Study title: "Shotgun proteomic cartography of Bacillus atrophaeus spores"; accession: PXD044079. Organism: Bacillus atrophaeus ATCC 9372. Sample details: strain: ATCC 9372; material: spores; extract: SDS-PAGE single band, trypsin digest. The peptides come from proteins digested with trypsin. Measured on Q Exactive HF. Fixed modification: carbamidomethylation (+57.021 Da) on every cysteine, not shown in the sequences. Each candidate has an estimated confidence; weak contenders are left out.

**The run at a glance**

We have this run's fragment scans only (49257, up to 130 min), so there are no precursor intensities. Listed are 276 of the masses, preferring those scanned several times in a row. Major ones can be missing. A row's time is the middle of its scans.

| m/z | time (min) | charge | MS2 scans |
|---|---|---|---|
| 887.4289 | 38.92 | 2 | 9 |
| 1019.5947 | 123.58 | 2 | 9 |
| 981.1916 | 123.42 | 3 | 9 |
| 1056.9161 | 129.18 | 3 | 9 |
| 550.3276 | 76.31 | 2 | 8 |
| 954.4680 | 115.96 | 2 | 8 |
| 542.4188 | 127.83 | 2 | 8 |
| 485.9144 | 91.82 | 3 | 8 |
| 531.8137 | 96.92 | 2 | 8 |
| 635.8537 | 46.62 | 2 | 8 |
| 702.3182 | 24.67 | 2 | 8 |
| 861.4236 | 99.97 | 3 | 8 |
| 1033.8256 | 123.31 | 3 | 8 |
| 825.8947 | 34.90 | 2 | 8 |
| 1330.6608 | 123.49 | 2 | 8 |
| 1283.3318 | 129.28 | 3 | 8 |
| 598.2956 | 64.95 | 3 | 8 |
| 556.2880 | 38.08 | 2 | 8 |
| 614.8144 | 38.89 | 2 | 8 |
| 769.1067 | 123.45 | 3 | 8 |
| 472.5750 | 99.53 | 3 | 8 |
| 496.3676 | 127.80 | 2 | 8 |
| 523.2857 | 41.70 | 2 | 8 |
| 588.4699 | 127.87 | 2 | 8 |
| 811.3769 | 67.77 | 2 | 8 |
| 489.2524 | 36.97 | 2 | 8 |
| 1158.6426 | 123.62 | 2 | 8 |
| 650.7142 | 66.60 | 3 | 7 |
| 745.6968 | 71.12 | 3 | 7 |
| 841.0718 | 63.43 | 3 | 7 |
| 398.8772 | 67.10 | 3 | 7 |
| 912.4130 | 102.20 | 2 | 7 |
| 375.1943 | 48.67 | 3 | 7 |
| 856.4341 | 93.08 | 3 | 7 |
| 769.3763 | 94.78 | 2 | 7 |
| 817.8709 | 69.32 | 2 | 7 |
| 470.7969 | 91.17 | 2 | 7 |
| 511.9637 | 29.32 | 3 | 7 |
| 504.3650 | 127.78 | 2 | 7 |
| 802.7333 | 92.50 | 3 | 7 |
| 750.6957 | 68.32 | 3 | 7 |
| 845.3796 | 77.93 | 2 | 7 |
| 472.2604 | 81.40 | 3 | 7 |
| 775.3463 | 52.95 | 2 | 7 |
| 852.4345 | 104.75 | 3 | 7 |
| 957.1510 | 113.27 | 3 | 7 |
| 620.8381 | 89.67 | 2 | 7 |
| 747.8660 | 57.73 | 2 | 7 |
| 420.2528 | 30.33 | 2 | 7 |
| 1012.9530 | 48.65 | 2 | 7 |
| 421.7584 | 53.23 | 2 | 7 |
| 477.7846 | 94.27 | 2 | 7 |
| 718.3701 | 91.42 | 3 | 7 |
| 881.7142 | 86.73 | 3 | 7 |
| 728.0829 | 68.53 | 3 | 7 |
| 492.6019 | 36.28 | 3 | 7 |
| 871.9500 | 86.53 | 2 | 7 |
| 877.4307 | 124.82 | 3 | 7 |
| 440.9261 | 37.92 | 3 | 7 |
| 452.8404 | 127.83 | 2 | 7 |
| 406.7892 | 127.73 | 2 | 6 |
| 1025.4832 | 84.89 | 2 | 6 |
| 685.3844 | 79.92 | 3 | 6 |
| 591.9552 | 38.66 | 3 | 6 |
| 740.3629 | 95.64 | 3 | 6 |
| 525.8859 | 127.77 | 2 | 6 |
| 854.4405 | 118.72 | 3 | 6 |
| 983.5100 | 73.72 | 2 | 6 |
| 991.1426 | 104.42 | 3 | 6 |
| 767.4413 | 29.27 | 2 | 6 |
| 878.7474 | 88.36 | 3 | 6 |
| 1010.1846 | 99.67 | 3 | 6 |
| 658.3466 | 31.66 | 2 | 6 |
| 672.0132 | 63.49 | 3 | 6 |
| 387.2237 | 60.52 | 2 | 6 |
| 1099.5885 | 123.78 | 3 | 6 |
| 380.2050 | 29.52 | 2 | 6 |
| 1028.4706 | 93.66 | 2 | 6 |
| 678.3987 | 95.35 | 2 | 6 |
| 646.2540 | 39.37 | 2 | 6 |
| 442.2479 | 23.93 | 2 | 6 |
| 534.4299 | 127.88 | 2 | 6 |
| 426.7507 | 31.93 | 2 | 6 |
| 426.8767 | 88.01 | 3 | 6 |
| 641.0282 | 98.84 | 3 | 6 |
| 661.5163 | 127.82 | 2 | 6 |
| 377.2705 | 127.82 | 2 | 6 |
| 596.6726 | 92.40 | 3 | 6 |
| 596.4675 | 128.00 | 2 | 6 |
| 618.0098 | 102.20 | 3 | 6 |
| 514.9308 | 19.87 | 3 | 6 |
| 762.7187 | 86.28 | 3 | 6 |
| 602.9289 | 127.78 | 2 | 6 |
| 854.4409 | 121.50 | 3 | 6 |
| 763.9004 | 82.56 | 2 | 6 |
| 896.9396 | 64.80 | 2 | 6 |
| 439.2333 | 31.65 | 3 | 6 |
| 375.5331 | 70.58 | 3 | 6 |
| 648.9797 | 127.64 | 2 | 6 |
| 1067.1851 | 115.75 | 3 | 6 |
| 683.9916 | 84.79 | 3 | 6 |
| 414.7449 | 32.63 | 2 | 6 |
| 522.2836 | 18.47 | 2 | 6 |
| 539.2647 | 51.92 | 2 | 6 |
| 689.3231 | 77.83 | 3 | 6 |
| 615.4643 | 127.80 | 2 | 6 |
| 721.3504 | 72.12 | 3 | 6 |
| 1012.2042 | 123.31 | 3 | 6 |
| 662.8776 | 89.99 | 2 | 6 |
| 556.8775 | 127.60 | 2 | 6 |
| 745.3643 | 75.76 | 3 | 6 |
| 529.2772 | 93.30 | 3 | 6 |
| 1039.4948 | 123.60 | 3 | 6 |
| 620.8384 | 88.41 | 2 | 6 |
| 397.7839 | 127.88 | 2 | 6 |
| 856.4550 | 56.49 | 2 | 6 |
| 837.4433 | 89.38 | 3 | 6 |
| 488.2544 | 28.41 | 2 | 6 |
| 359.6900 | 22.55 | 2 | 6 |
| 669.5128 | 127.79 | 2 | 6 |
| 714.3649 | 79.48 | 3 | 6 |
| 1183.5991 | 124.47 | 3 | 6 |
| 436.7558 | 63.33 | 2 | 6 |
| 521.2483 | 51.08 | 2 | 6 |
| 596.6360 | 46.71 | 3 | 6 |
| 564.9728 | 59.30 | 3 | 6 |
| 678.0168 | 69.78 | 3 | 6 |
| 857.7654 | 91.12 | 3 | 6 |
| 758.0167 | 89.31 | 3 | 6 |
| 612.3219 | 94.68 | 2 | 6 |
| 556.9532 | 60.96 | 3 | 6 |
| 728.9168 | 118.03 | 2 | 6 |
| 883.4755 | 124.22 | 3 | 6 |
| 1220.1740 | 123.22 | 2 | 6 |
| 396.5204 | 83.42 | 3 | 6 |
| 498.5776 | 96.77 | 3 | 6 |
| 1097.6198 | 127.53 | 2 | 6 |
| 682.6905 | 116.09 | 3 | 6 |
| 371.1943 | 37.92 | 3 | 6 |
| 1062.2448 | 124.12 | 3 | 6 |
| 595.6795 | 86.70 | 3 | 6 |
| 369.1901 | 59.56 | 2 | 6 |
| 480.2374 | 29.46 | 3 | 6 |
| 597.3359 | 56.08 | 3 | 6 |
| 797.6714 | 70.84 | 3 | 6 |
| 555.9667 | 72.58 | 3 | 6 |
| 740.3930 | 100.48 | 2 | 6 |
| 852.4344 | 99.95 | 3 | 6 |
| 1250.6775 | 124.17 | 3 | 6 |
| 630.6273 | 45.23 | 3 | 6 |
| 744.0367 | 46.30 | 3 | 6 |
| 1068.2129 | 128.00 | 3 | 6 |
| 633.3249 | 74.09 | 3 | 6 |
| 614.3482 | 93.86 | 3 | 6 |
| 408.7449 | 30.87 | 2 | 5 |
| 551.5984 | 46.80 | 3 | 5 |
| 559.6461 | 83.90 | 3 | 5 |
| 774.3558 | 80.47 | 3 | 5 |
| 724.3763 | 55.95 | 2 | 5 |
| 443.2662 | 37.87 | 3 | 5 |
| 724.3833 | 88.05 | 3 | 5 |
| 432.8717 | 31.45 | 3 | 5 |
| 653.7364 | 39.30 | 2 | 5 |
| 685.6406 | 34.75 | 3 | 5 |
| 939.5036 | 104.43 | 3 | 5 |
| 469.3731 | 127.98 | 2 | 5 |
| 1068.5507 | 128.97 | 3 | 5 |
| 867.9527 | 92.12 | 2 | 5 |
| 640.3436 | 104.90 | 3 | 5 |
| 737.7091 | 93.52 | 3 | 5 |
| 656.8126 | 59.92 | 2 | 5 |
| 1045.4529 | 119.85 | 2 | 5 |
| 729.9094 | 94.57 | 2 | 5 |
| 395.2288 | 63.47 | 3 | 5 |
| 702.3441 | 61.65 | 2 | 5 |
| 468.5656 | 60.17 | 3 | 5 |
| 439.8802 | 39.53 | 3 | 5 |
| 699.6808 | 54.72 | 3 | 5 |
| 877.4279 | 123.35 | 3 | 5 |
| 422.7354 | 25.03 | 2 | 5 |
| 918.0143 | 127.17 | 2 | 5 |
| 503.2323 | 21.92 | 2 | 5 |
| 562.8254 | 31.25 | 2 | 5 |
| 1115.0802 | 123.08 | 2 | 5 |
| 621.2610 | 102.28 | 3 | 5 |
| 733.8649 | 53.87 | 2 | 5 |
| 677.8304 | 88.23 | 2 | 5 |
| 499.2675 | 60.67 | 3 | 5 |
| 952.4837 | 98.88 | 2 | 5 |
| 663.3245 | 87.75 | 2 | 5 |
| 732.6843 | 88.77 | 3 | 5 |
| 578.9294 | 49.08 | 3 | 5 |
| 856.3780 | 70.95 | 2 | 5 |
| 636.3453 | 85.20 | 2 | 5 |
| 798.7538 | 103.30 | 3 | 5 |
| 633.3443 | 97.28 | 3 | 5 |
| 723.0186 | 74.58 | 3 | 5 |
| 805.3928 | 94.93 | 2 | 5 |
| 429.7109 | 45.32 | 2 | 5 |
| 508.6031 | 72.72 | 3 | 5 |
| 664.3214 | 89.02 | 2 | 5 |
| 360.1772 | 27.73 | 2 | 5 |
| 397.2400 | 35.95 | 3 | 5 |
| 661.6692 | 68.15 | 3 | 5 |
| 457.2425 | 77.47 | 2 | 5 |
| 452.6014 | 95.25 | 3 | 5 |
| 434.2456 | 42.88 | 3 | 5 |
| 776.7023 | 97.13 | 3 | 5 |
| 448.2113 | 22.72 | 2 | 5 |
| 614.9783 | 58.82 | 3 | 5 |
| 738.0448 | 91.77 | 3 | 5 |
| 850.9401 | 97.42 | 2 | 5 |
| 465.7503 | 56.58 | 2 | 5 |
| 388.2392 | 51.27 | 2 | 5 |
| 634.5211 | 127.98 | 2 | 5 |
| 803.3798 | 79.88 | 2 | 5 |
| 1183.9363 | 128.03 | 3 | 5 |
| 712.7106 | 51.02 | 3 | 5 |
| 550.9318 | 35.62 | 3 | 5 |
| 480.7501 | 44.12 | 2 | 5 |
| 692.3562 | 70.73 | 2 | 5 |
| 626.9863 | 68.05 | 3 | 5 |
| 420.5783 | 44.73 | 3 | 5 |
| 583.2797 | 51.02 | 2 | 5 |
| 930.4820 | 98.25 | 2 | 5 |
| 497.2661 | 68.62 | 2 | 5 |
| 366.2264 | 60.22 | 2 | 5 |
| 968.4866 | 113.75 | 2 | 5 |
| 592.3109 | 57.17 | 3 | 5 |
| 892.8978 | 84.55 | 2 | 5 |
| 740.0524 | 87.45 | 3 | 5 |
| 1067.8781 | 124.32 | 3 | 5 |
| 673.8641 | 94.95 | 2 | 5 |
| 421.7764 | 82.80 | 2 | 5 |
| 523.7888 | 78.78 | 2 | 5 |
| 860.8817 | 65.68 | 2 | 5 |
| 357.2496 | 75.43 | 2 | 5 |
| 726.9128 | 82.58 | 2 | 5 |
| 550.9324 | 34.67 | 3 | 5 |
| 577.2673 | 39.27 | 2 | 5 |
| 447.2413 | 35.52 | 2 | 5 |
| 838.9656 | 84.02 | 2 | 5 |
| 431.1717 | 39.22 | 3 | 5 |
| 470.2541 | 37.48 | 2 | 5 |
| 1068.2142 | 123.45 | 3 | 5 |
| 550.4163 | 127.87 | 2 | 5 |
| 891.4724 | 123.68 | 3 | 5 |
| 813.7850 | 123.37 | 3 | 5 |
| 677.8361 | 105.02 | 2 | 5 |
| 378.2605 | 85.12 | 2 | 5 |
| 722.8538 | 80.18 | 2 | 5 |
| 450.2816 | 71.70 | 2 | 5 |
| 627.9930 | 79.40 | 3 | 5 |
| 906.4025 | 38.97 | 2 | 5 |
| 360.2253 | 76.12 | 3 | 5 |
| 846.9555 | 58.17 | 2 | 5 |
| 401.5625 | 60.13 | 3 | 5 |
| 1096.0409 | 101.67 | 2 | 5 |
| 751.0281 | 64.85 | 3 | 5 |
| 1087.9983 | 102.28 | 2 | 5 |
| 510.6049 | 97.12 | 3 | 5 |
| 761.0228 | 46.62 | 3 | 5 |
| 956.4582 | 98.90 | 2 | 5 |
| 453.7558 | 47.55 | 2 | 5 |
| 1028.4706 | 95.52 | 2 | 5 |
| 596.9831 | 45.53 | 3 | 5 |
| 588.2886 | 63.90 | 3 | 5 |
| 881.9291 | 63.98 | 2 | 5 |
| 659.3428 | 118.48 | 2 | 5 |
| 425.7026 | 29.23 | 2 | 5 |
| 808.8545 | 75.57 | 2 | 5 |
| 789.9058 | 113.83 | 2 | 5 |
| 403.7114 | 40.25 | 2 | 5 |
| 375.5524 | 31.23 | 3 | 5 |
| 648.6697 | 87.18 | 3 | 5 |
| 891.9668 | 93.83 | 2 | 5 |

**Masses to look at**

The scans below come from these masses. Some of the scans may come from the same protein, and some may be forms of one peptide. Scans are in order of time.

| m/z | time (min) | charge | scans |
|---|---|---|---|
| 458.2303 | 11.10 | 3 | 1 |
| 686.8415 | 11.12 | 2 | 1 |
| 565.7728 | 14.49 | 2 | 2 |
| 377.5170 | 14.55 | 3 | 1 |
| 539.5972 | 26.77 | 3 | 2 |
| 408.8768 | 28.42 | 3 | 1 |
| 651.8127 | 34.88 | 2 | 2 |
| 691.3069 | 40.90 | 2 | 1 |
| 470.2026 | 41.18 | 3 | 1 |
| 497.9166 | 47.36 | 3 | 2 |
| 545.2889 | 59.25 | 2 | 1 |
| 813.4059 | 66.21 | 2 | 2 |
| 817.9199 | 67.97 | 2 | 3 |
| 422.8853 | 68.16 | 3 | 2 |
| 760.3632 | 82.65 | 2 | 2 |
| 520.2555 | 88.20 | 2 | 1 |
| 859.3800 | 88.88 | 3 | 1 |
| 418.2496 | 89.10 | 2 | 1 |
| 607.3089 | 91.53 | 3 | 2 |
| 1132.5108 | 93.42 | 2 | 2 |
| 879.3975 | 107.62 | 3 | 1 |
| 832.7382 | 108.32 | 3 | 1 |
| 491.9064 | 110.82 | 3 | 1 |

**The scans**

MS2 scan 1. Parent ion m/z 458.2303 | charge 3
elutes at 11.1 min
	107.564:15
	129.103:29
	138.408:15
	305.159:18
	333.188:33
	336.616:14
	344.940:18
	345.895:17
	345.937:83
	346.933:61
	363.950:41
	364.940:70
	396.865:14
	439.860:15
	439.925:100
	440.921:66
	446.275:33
Leading candidate: NKAHASSCALGTR
Probability: 90%
Protein: Lactococcin 972 family bacteriocin (BATR1942_20265, A0ABN3ZK52)
Fragment annotation:
mz,ion
333.188,y3 +GTR
446.275,y4 +L
305.159,b6(2+)

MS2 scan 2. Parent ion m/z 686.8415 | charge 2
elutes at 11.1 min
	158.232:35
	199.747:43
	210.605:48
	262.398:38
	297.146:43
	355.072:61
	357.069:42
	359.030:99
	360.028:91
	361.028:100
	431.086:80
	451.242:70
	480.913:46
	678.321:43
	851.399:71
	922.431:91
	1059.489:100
Leading candidate: NKAHASSCALGTR
Probability: 90%
Protein: Lactococcin 972 family bacteriocin (BATR1942_20265, A0ABN3ZK52)
Fragment annotation:
mz,ion
851.399,y8
922.431,y9 +A
1059.489,y10 +H
451.242,b4
678.321,prec-NH3(2+)

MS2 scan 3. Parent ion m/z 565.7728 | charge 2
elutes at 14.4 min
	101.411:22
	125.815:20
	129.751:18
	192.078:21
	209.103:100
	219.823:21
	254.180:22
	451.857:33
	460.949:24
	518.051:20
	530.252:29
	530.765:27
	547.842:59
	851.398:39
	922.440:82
Against scan 2, this peptide measures about 242.14 Da lighter. The peaks in common include scan 2's y8 and y9. Shifted by that mass: that scan's b4 to 209.103 (b2 here).
Leading candidate: AHASSCALGTR
Probability: 90%
Protein: Lactococcin 972 family bacteriocin (BATR1942_20265, A0ABN3ZK52)
Fragment annotation:
mz,ion
851.398,y8
922.440,y9 +A
530.252,y10(2+) +H
209.103,b2 +AH

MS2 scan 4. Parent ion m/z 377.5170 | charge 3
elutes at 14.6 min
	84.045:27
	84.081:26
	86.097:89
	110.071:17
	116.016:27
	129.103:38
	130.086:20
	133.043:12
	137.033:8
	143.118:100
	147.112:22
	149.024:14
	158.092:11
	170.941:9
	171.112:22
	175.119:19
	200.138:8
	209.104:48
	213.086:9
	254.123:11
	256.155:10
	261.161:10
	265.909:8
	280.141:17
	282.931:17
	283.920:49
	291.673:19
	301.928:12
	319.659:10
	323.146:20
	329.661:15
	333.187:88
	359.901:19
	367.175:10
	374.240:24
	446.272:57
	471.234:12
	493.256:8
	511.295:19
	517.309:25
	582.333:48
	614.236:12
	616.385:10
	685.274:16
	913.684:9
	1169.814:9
Leading candidate: AHASSCALGTR
Probability: 99%
Protein: Lactococcin 972 family bacteriocin (BATR1942_20265, A0ABN3ZK52)
Fragment annotation:
mz,ion
175.119,y1 +R
333.187,y3 +GT
446.272,y4 +L
517.309,y5 +A
209.104,b2 +AH
280.141,b3 +A
367.175,b4 +S
614.236,b6 +SC
685.274,b7 +A
158.092,y1-NH3
86.097,imm(L/I)
110.071,imm(H)
133.043,imm(C(cam))

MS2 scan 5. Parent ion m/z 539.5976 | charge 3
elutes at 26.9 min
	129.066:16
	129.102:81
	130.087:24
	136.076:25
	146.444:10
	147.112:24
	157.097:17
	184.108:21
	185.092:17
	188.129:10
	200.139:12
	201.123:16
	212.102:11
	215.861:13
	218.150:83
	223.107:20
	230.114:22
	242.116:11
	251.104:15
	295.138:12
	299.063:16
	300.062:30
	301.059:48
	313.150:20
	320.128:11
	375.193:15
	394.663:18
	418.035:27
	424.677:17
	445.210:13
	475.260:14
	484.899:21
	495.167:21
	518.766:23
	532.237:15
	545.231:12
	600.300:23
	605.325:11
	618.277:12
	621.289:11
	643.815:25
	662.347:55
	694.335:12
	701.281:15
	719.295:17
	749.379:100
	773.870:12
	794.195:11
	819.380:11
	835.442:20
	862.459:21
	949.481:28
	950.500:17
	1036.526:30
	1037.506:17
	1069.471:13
Leading candidate: AGTTSYSSLSGGSKDAK
Probability: 99%
Protein: Lactococcin 972 family bacteriocin (BATR1942_20265, A0ABN3ZK52)
Fragment annotation:
mz,ion
147.112,y1 +K
218.150,y2 +A
605.325,y6
662.347,y7 +G
749.379,y8 +S
375.193,y8(2+)
862.459,y9 +L
1036.526,y11 +SS
518.766,y11(2+)
600.300,y12(2+) +Y
643.815,y13(2+) +S
694.335,y14(2+) +T
129.066,b2 +AG
230.114,b3 +T
1069.471,b12
129.102,y1-H2O
130.087,y1-NH3
200.139,y2-H2O
201.123,y2-NH3
212.102,b3-H2O
313.150,b4-H2O
223.107,internal SY-CO
251.104,internal SY
136.076,imm(Y)

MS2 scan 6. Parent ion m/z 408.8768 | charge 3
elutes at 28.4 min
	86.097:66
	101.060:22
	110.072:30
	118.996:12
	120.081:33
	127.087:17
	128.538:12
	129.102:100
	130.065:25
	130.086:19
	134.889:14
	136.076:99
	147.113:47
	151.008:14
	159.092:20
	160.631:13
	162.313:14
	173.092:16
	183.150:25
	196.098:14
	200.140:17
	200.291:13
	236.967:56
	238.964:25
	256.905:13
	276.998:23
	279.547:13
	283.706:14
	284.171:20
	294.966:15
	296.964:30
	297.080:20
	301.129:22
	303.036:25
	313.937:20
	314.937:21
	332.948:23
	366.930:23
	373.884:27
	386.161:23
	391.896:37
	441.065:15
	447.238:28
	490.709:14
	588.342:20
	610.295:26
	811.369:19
Leading candidate: KVWSNYYHK
Probability: 99%
Protein: Lactococcin 972 family bacteriocin (BATR1942_20265, A0ABN3ZK52)
Fragment annotation:
mz,ion
147.113,y1 +K
284.171,y2 +H
447.238,y3 +Y
610.295,y4 +Y
811.369,y6 +SN
129.102,y1-H2O
130.086,y1-NH3
490.709,y7-NH3(2+)
110.072,imm(H)
136.076,imm(Y)
159.092,imm(W)

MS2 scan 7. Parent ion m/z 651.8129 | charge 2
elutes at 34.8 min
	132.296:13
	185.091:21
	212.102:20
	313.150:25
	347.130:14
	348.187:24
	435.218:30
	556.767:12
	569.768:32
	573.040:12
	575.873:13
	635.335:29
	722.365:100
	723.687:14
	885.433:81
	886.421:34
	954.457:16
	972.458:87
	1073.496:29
Against scan 5, the neutral mass is about 314.16 Da lighter. Moved by the same mass: that scan's y7 to 348.187 (y4 here), y8 to 435.218 (y5 here), y11 to 722.365 (y8 here).
Leading candidate: AGTTSYSSLSGGSK
Probability: 99%
Protein: Lactococcin 972 family bacteriocin (BATR1942_20265, A0ABN3ZK52)
Fragment annotation:
mz,ion
348.187,y4
435.218,y5 +S
635.335,y7 +SL
722.365,y8 +S
885.433,y9 +Y
972.458,y10 +S
954.457,y10-H2O
212.102,b3-H2O
313.150,b4-H2O

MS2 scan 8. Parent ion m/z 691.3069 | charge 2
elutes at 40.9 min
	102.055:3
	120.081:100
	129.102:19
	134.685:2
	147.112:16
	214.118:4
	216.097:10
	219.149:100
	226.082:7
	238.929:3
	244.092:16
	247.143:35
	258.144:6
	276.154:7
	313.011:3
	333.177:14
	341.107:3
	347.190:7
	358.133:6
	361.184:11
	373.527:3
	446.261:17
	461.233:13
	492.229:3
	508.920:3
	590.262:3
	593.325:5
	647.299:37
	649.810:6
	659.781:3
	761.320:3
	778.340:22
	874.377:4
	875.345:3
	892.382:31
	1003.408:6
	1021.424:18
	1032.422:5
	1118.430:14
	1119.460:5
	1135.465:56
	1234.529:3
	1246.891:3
Leading candidate: FVNENMGENAEK
Probability: 99%
Protein: YnaD (BATR1942_01300, A0ABM5LTX4)
Fragment annotation:
mz,ion
147.112,y1 +K
276.154,y2 +E
347.190,y3 +A
461.233,y4 +N
647.299,y6 +GE
778.340,y7 +M
892.382,y8 +N
1021.424,y9 +E
1135.465,y10 +N
1234.529,y11 +V
247.143,b2 +FV
361.184,b3 +N
129.102,y1-H2O
258.144,y2-H2O
761.320,y7-NH3
874.377,y8-H2O
875.345,y8-NH3
1003.408,y9-H2O
1118.430,y10-NH3
219.149,a2
214.118,internal VN
216.097,internal NE-CO
226.082,internal NE-H2O
244.092,internal NE
358.133,internal NEN
102.055,imm(E)
120.081,imm(F)

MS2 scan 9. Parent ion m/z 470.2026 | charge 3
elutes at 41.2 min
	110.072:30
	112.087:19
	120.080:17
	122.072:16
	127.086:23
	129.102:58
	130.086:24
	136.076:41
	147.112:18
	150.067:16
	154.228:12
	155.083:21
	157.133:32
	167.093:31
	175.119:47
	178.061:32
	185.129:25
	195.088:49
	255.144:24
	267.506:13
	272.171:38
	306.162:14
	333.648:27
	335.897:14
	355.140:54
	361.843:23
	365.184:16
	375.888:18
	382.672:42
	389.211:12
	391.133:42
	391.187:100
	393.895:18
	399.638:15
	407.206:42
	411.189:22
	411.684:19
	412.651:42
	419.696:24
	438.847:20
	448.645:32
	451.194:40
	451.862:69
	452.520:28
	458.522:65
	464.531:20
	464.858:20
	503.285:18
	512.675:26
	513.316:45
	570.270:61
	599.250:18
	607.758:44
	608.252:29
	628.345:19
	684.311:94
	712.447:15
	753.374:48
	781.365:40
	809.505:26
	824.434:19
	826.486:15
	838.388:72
Leading candidate: GHGGYVGDDQIPR, carrying a calcium ion in place of two protons (+37.947 Da) at an undetermined site
Probability: 90%
Protein: 1,4-dihydroxy-2-naphthoyl-CoA synthase (menB, A0ABN3ZE98)
Fragment annotation:
mz,ion
175.119,y1 +R
272.171,y2 +P
513.316,y4 +QI
628.345,y5 +D
607.758,y11(2+)
451.194,y12(3+) +H
195.088,b2 +GH
391.133,b8(2+)
448.645,b9(2+) +D
512.675,b10(2+) +Q
255.144,y2-NH3
306.162,y5-NH3(2+)
599.250,y11-NH3(2+)
167.093,a2
464.531,prec-NH3(3+)
110.072,imm(H)
112.087,imm(R-NH3)
136.076,imm(Y)

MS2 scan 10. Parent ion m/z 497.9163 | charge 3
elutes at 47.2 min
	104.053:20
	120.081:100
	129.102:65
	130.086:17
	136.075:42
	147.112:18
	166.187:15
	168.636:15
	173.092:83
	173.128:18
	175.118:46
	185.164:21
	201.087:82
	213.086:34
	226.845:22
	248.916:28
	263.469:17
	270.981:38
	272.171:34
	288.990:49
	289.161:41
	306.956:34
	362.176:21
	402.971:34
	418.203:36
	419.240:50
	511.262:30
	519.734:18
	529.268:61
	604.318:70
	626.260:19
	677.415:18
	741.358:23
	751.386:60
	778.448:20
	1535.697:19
Leading candidate: EKRDPDFGQFPR
Probability: 99%
Protein: 1,4-dihydroxy-2-naphthoyl-CoA synthase (menB, A0ABN3ZE98)
Fragment annotation:
mz,ion
175.118,y1 +R
272.171,y2 +P
419.240,y3 +F
604.318,y5 +GQ
751.386,y6 +F
529.268,b4
741.358,b6 +PD
511.262,b4-H2O
362.176,b6-H2O(2+)
120.081,imm(F)

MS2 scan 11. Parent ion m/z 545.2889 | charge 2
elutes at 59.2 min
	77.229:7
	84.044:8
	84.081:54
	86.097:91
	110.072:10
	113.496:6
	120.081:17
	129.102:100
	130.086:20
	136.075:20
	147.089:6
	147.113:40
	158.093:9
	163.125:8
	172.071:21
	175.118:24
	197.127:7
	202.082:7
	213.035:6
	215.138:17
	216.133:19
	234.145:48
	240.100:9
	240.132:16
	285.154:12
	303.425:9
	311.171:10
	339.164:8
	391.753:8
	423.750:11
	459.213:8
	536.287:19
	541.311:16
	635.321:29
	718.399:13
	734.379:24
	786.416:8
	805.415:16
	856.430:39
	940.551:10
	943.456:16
Leading candidate: GNLAVAMATGGK
Probability: 90%
Protein: YshE (BATR1942_12045, A0ABM5LZU0)
Fragment annotation:
mz,ion
147.113,y1 +K
635.321,y7
734.379,y8 +V
805.415,y9 +A
172.071,b2 +GN
285.154,b3 +L
943.456,b11
129.102,y1-H2O
130.086,y1-NH3
339.164,b4-NH3
536.287,prec-H2O(2+)
84.081,imm(K-NH3)
86.097,imm(L/I)

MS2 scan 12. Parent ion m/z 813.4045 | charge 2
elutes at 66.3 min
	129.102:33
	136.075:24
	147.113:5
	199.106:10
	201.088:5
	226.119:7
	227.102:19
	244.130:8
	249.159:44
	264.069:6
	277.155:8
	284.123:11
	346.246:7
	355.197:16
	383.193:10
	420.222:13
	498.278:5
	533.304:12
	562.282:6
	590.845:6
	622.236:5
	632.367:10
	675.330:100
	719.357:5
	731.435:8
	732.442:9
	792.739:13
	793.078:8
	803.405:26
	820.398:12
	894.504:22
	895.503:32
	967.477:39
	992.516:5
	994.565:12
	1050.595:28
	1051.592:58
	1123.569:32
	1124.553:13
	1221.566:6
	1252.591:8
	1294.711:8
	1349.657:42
Leading candidate: YIPEGVFTEEDAKK
Probability: 99%
Protein: YnaD (BATR1942_01300, A0ABM5LTX4)
Fragment annotation:
mz,ion
147.113,y1 +K
346.246,y3 +AK
719.357,y6 +EED
820.398,y7 +T
967.477,y8 +F
1123.569,y10 +GV
562.282,y10(2+)
1252.591,y11 +E
1349.657,y12 +P
675.330,y12(2+)
277.155,b2 +YI
129.102,y1-H2O
249.159,a2
199.106,internal PE-CO
227.102,internal PE
284.123,internal PEG
383.193,internal PEGV
136.075,imm(Y)
Looks chimeric with: EAEDKGVYVVISTGR/2 at m/z 811.92, with b2 201.088, y4 420.222, y5 533.304, y8 894.504, y10 1050.595

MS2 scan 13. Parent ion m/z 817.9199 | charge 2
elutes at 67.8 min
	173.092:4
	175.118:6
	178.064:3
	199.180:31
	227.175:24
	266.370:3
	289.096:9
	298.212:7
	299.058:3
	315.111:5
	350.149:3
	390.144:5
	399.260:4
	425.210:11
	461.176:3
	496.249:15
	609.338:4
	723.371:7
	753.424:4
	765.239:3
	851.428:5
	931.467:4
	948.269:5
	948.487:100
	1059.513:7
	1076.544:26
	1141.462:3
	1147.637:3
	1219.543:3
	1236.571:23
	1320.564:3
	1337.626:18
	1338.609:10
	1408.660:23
Leading candidate: IIATCQPQNIASYR
Probability: 99%
Protein: YnaD (BATR1942_01300, A0ABM5LTX4)
Fragment annotation:
mz,ion
175.118,y1 +R
425.210,y3 +SY
496.249,y4 +A
609.338,y5 +I
723.371,y6 +N
851.428,y7 +Q
948.487,y8 +P
1076.544,y9 +Q
1236.571,y10 +C
1337.626,y11 +T
1408.660,y12 +A
227.175,b2 +II
298.212,b3 +A
399.260,b4 +T
931.467,y8-NH3
1059.513,y9-NH3
1219.543,y10-NH3
199.180,a2
173.092,internal AT
289.096,internal CQ
390.144,internal TCQ
461.176,internal ATCQ

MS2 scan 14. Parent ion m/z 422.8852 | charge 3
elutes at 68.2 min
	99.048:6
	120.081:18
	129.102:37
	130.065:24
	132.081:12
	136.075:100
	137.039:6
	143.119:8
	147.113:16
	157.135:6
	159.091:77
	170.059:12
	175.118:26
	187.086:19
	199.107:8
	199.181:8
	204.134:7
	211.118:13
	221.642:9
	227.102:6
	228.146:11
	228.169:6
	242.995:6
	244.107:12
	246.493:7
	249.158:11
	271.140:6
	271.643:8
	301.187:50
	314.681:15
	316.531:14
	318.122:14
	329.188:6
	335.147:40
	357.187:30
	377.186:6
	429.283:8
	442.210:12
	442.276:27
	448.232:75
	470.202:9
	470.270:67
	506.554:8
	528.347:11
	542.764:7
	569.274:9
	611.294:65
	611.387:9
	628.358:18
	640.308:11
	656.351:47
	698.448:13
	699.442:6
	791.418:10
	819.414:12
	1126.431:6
Leading candidate: AREIWYLCR
Probability: 99%
Protein: 1,4-dihydroxy-2-naphthoyl-CoA synthase (menB, A0ABN3ZE98)
Fragment annotation:
mz,ion
175.118,y1 +R
335.147,y2 +C
448.232,y3 +L
611.294,y4 +Y
228.146,b2 +AR
357.187,b3 +E
470.270,b4 +I
656.351,b5 +W
819.414,b6 +Y
318.122,y2-NH3
211.118,b2-NH3
329.188,a3
442.276,a4
628.358,a5
791.418,a6
136.075,imm(Y)
159.091,imm(W)

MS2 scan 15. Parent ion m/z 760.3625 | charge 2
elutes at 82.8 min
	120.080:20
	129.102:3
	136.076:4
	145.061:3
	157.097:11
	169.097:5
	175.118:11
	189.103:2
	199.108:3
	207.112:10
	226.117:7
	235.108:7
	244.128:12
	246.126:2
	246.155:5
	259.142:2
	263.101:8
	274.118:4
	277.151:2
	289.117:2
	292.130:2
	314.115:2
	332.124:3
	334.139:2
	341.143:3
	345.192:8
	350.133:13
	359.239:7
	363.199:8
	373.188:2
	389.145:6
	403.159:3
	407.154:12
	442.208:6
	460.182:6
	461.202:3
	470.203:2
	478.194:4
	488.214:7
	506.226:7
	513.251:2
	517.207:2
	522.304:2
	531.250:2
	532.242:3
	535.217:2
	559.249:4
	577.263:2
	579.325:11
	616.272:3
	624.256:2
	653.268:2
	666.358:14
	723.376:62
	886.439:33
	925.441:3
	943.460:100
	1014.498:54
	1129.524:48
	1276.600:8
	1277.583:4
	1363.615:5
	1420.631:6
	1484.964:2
Leading candidate: VGSFDAGYGSGYLAR
Probability: 99%
Protein: 1,4-dihydroxy-2-naphthoyl-CoA synthase (menB, A0ABN3ZE98)
Fragment annotation:
mz,ion
175.118,y1 +R
246.155,y2 +A
359.239,y3 +L
522.304,y4 +Y
579.325,y5 +G
666.358,y6 +S
723.376,y7 +G
886.439,y8 +Y
943.460,y9 +G
1014.498,y10 +A
1129.524,y11 +D
1276.600,y12 +F
1363.615,y13 +S
1420.631,y14 +G
157.097,b2 +VG
244.128,b3 +S
506.226,b5 +FD
577.263,b6 +A
925.441,y9-H2O
226.117,b3-H2O
373.188,b4-H2O
488.214,b5-H2O
559.249,b6-H2O
616.272,b7-H2O
129.102,a2
145.061,internal GS
207.112,internal SF-CO
235.108,internal SF
263.101,internal FD
274.118,internal GSF-H2O
277.151,internal YL
292.130,internal GSF
332.124,internal SFD-H2O
334.139,internal FDA
350.133,internal SFD
407.154,internal GSFD
120.080,imm(F)
136.076,imm(Y)

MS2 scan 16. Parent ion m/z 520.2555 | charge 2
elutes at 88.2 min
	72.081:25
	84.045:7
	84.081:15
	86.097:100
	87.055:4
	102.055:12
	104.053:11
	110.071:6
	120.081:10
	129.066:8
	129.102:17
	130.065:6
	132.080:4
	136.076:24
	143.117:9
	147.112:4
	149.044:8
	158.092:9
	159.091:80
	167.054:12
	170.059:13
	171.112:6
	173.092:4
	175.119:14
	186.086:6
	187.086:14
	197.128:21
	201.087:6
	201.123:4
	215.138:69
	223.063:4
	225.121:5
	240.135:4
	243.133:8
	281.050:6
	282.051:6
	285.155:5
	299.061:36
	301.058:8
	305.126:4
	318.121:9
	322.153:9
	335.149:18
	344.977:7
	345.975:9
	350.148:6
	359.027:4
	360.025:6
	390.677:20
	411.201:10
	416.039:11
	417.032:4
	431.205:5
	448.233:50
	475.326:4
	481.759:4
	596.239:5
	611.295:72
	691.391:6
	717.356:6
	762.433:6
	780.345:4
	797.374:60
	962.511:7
Against scan 14, the neutral mass is about 227.14 Da lighter. Shared peaks include that scan's y1, y2, y3 and y4. Moved by the same mass: that scan's b4 to 243.133 (b2 here).
Leading candidate: EIWYLCR
Probability: 99%
Protein: 1,4-dihydroxy-2-naphthoyl-CoA synthase (menB, A0ABN3ZE98)
Fragment annotation:
mz,ion
175.119,y1 +R
335.149,y2 +C
448.233,y3 +L
611.295,y4 +Y
797.374,y5 +W
243.133,b2 +EI
158.092,y1-NH3
318.121,y2-NH3
431.205,y3-NH3
780.345,y5-NH3
390.677,y5-NH3(2+)
225.121,b2-H2O
411.201,b3-H2O
102.055,a1
215.138,a2
322.153,internal WY-CO
350.148,internal WY
84.045,imm(E-H2O)
86.097,imm(L/I)
136.076,imm(Y)
159.091,imm(W)

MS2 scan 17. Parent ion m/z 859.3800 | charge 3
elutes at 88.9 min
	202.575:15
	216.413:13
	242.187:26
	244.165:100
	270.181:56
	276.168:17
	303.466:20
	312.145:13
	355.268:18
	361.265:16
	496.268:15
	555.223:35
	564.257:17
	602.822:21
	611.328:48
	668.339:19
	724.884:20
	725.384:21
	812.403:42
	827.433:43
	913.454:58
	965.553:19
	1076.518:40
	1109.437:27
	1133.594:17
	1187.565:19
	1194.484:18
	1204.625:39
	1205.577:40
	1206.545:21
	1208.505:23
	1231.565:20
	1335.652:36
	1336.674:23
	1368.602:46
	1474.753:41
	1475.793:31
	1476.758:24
Leading candidate: FKCEDWQDVYEYTSNPHVMK
Probability: 90%
Protein: YnaD (BATR1942_01300, A0ABM5LTX4)
Fragment annotation:
mz,ion
611.328,y5
725.384,y6 +N
812.403,y7 +S
913.454,y8 +T
1076.518,y9 +Y
1205.577,y10 +E
1368.602,y11 +Y
276.168,b2 +FK
1109.437,b8
555.223,b8(2+)
1208.505,b9 +V
496.268,y4-H2O
1187.565,y10-H2O

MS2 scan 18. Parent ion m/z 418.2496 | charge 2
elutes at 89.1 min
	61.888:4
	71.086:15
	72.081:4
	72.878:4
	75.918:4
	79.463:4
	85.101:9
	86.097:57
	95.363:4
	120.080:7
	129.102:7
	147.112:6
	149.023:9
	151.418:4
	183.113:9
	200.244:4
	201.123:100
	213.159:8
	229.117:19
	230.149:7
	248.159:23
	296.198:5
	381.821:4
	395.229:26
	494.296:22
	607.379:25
Leading candidate: DLIVFTK
Probability: 99%
Protein: Bacterial Pleckstrin homology domain-containing protein (BATR1942_03875, A0ABM5LV48)
Fragment annotation:
mz,ion
147.112,y1 +K
248.159,y2 +T
395.229,y3 +F
494.296,y4 +V
607.379,y5 +I
229.117,b2 +DL
129.102,y1-H2O
230.149,y2-H2O
201.123,a2
213.159,internal IV
72.081,imm(V)
86.097,imm(L/I)
120.080,imm(F)

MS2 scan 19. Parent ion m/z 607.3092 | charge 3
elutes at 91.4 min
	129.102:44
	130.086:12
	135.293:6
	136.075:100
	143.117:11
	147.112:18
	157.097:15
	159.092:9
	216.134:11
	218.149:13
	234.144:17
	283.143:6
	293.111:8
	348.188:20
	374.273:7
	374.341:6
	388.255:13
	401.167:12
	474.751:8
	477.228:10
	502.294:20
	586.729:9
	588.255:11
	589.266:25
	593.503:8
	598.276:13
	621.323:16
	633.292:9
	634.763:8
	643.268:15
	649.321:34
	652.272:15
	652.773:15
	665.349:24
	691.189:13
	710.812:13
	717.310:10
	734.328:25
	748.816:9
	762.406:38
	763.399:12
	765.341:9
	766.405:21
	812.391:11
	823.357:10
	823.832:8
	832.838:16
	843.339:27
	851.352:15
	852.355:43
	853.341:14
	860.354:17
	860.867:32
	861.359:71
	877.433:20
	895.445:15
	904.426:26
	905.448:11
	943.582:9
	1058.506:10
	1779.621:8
Leading candidate: KYDEILYETYNGIAK
Probability: 99%
Protein: 1,4-dihydroxy-2-naphthoyl-CoA synthase (menB, A0ABN3ZE98)
Fragment annotation:
mz,ion
147.112,y1 +K
218.149,y2 +A
388.255,y4 +GI
502.294,y5 +N
665.349,y6 +Y
766.405,y7 +T
895.445,y8 +E
1058.506,y9 +Y
649.321,b5
762.406,b6 +L
129.102,y1-H2O
130.086,y1-NH3
877.433,y8-H2O
621.323,a5
136.075,imm(Y)

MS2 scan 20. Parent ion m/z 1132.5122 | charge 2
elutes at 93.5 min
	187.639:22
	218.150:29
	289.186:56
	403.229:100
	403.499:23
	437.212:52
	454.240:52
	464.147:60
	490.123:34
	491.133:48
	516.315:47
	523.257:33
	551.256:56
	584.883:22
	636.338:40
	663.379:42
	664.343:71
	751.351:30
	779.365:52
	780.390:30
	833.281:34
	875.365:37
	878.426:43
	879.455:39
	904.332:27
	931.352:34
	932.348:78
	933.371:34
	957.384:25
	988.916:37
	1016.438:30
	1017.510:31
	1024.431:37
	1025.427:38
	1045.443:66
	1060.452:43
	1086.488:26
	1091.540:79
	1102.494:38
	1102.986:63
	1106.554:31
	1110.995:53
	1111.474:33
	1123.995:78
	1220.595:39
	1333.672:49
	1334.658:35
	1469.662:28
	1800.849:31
Leading candidate: MITKMMAALDGDGFDLMM[+15.9949]EK
Probability: 20%
Close rivals: MITKMMAALDGDGFDLM[+15.9949]MEK [20%]
The peaks do not settle the modification site.
Protein: Uncharacterized protein (BATR1942_08540, A0ABM5LXL4), if the peptide is right
Fragment annotation, taking the likeliest candidate:
mz,ion
878.426,b8
1106.554,b10 +LD
1123.995,prec-NH3(2+)

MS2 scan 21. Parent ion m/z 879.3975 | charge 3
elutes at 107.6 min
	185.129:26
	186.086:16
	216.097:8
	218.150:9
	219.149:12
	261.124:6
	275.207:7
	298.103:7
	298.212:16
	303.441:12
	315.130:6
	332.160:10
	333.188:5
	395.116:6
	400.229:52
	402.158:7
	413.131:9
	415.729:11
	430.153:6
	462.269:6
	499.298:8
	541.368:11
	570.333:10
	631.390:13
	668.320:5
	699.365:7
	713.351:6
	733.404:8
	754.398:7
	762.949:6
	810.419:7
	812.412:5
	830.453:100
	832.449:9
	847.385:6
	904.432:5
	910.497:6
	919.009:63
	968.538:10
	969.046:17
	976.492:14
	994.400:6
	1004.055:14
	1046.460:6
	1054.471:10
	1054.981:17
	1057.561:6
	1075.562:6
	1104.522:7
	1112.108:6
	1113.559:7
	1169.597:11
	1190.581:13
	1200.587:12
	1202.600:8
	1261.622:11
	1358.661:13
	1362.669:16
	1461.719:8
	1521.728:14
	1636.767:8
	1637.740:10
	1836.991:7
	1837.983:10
Leading candidate: ANEDVGGGNWDYGTSGYFDWGIKK
Probability: 90%
Protein: Lactococcin 972 family bacteriocin (BATR1942_20265, A0ABN3ZK52)
Fragment annotation:
mz,ion
275.207,y2 +KK
631.390,y5 +WGI
1113.559,y9
1200.587,y10 +S
1358.661,y12 +GT
1521.728,y13 +Y
1636.767,y14 +D
1054.471,y19(2+)
186.086,b2 +AN
315.130,b3 +E
430.153,b4 +D
298.103,b3-NH3
413.131,b4-NH3
402.158,a4
1054.981,y19(2+) M+1

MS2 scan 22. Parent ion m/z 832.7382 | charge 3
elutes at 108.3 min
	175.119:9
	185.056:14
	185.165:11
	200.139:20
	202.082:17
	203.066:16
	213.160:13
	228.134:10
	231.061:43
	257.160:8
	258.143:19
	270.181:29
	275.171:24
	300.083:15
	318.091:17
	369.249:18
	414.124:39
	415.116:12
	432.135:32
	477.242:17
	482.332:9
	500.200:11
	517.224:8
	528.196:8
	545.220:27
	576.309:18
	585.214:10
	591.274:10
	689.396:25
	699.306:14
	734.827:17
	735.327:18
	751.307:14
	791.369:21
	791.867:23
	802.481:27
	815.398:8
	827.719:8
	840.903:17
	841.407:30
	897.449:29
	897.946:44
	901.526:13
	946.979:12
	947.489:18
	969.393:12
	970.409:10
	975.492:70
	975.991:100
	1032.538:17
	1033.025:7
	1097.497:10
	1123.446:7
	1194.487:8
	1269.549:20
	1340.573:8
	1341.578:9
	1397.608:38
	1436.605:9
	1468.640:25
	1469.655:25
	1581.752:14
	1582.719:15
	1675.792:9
Leading candidate: DDSNIGVIVLAGAGDKAFCSGGDQK as its M+2 isotope
Probability: 99%
Protein: 1,4-dihydroxy-2-naphthoyl-CoA synthase (menB, A0ABN3ZE98)
Fragment annotation:
mz,ion
275.171,y2 +QK
591.274,y6
751.307,y7 +C
969.393,y9 +AF
1097.497,y10 +K
1269.549,y12 +GD
1340.573,y13 +A
1397.608,y14 +G
699.306,y14(2+)
1468.640,y15 +A
734.827,y15(2+)
1581.752,y16 +L
791.369,y16(2+)
840.903,y17(2+) +V
897.449,y18(2+) +I
946.979,y19(2+) +V
975.492,y20(2+) +G
231.061,b2 +DD
318.091,b3 +S
432.135,b4 +N
545.220,b5 +I
257.160,y2-H2O
258.143,y2-NH3
300.083,b3-H2O
414.124,b4-H2O
415.116,b4-NH3
528.196,b5-NH3
585.214,b6-NH3
203.066,a2
517.224,a5
185.165,internal VI-CO
200.139,internal KA
202.082,internal SN
213.160,internal VI
228.134,internal NI
270.181,internal IGV
369.249,internal GVIV
735.327,y15(2+) M+1
791.867,y16(2+) M+1
841.407,y17(2+) M+1
897.946,y18(2+) M+1
975.991,y20(2+) M+1
1341.578,y13 M+1
1469.655,y15 M+1

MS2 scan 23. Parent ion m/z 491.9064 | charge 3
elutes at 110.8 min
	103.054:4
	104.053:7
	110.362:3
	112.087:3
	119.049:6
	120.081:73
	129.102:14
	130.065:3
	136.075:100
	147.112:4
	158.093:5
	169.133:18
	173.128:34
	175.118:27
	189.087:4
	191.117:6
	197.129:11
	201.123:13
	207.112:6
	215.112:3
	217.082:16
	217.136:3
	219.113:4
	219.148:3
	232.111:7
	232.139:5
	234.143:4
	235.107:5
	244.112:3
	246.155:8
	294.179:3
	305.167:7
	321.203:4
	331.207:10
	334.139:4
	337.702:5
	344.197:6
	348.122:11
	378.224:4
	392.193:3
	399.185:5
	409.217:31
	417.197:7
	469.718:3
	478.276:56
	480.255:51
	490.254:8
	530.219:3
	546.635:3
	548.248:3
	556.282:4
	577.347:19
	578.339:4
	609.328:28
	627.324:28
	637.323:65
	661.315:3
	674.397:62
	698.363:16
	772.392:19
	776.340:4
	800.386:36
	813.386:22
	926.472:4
Leading candidate: TVSEMIDAFAYAR
Probability: 99%
Protein: 1,4-dihydroxy-2-naphthoyl-CoA synthase (menB, A0ABN3ZE98)
Fragment annotation:
mz,ion
175.118,y1 +R
246.155,y2 +A
409.217,y3 +Y
480.255,y4 +A
627.324,y5 +F
698.363,y6 +A
813.386,y7 +D
926.472,y8 +I
201.123,b2 +TV
417.197,b4 +SE
661.315,b6 +MI
776.340,b7 +D
158.093,y1-NH3
392.193,y3-NH3
399.185,b4-H2O
173.128,a2
189.087,internal SE-CO
191.117,internal AF-CO
207.112,internal AY-CO
217.082,internal SE
219.113,internal AF
235.107,internal AY
334.139,internal DAF
348.122,internal SEM
104.053,imm(M)
112.087,imm(R-NH3)
120.081,imm(F)
136.075,imm(Y)
Looks chimeric with: RFWFYPVFVGR/3 at m/z 491.93, with y2 232.139, y3 331.207, y4 478.276, b3 490.254, y5 577.347, b4 637.323, y6 674.397, b5 800.386

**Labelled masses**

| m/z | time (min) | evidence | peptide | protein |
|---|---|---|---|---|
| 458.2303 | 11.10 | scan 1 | NKAHASSCALGTR | Lactococcin 972 family bacteriocin (A0ABN3ZK52) |
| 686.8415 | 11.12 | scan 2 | NKAHASSCALGTR | Lactococcin 972 family bacteriocin (A0ABN3ZK52) |
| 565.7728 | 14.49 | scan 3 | AHASSCALGTR | Lactococcin 972 family bacteriocin (A0ABN3ZK52) |
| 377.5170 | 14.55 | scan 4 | AHASSCALGTR | Lactococcin 972 family bacteriocin (A0ABN3ZK52) |
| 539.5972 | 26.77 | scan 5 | AGTTSYSSLSGGSKDAK | Lactococcin 972 family bacteriocin (A0ABN3ZK52) |
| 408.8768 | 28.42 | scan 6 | KVWSNYYHK | Lactococcin 972 family bacteriocin (A0ABN3ZK52) |
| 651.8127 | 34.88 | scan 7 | AGTTSYSSLSGGSK | Lactococcin 972 family bacteriocin (A0ABN3ZK52) |
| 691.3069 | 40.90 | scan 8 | FVNENMGENAEK | YnaD (A0ABM5LTX4) |
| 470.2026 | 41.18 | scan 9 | GHGGYVGDDQIPR with a calcium ion in place of two protons (+37.947 Da); the site is not settled | menB |
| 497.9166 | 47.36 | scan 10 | EKRDPDFGQFPR | menB |
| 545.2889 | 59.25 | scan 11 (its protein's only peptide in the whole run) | GNLAVAMATGGK | YshE (A0ABM5LZU0) (rests on one peptide) |
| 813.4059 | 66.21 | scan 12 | YIPEGVFTEEDAKK | YnaD (A0ABM5LTX4) |
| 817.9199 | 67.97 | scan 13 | IIATCQPQNIASYR | YnaD (A0ABM5LTX4) |
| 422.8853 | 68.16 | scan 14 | AREIWYLCR | menB |
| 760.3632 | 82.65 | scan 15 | VGSFDAGYGSGYLAR | menB |
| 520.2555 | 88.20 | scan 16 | EIWYLCR | menB |
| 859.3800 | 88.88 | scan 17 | FKCEDWQDVYEYTSNPHVMK | YnaD (A0ABM5LTX4) |
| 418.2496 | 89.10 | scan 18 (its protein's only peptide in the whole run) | DLIVFTK | Bacterial Pleckstrin homology domain-containing protein (A0ABM5LV48) (rests on one peptide) |
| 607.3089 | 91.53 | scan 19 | KYDEILYETYNGIAK | menB |
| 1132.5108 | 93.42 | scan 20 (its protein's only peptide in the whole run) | MITKMMAALDGDGFDLMM[+15.9949]EK (only a guess) | Uncharacterized protein (A0ABM5LXL4), if the peptide is right (rests on one peptide) |
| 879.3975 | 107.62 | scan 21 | ANEDVGGGNWDYGTSGYFDWGIKK | Lactococcin 972 family bacteriocin (A0ABN3ZK52) |
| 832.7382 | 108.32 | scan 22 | DDSNIGVIVLAGAGDKAFCSGGDQK as its M+2 isotope | menB |
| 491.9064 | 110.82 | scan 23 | TVSEMIDAFAYAR | menB |

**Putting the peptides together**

- Scans 1, 2, 3, 4, 5, 6, 7 and 21: 6 peptides of Lactococcin 972 family bacteriocin (BATR1942_20265, A0ABN3ZK52). These scans cover residues 50-95 and 104-120 of its 128 residues.
- Scans 8, 12, 13 and 17: 4 peptides of YnaD (BATR1942_01300, A0ABM5LTX4). These scans cover residues 13-58 and 120-133 of its 170 residues.
- Scans 9, 10, 14, 15, 16, 19, 22 and 23: 8 peptides of 1,4-dihydroxy-2-naphthoyl-CoA synthase (menB, A0ABN3ZE98). These scans cover residues 10-24, 40-77, 80-92, 146-160, 167-175 and 259-270 of its 272 residues.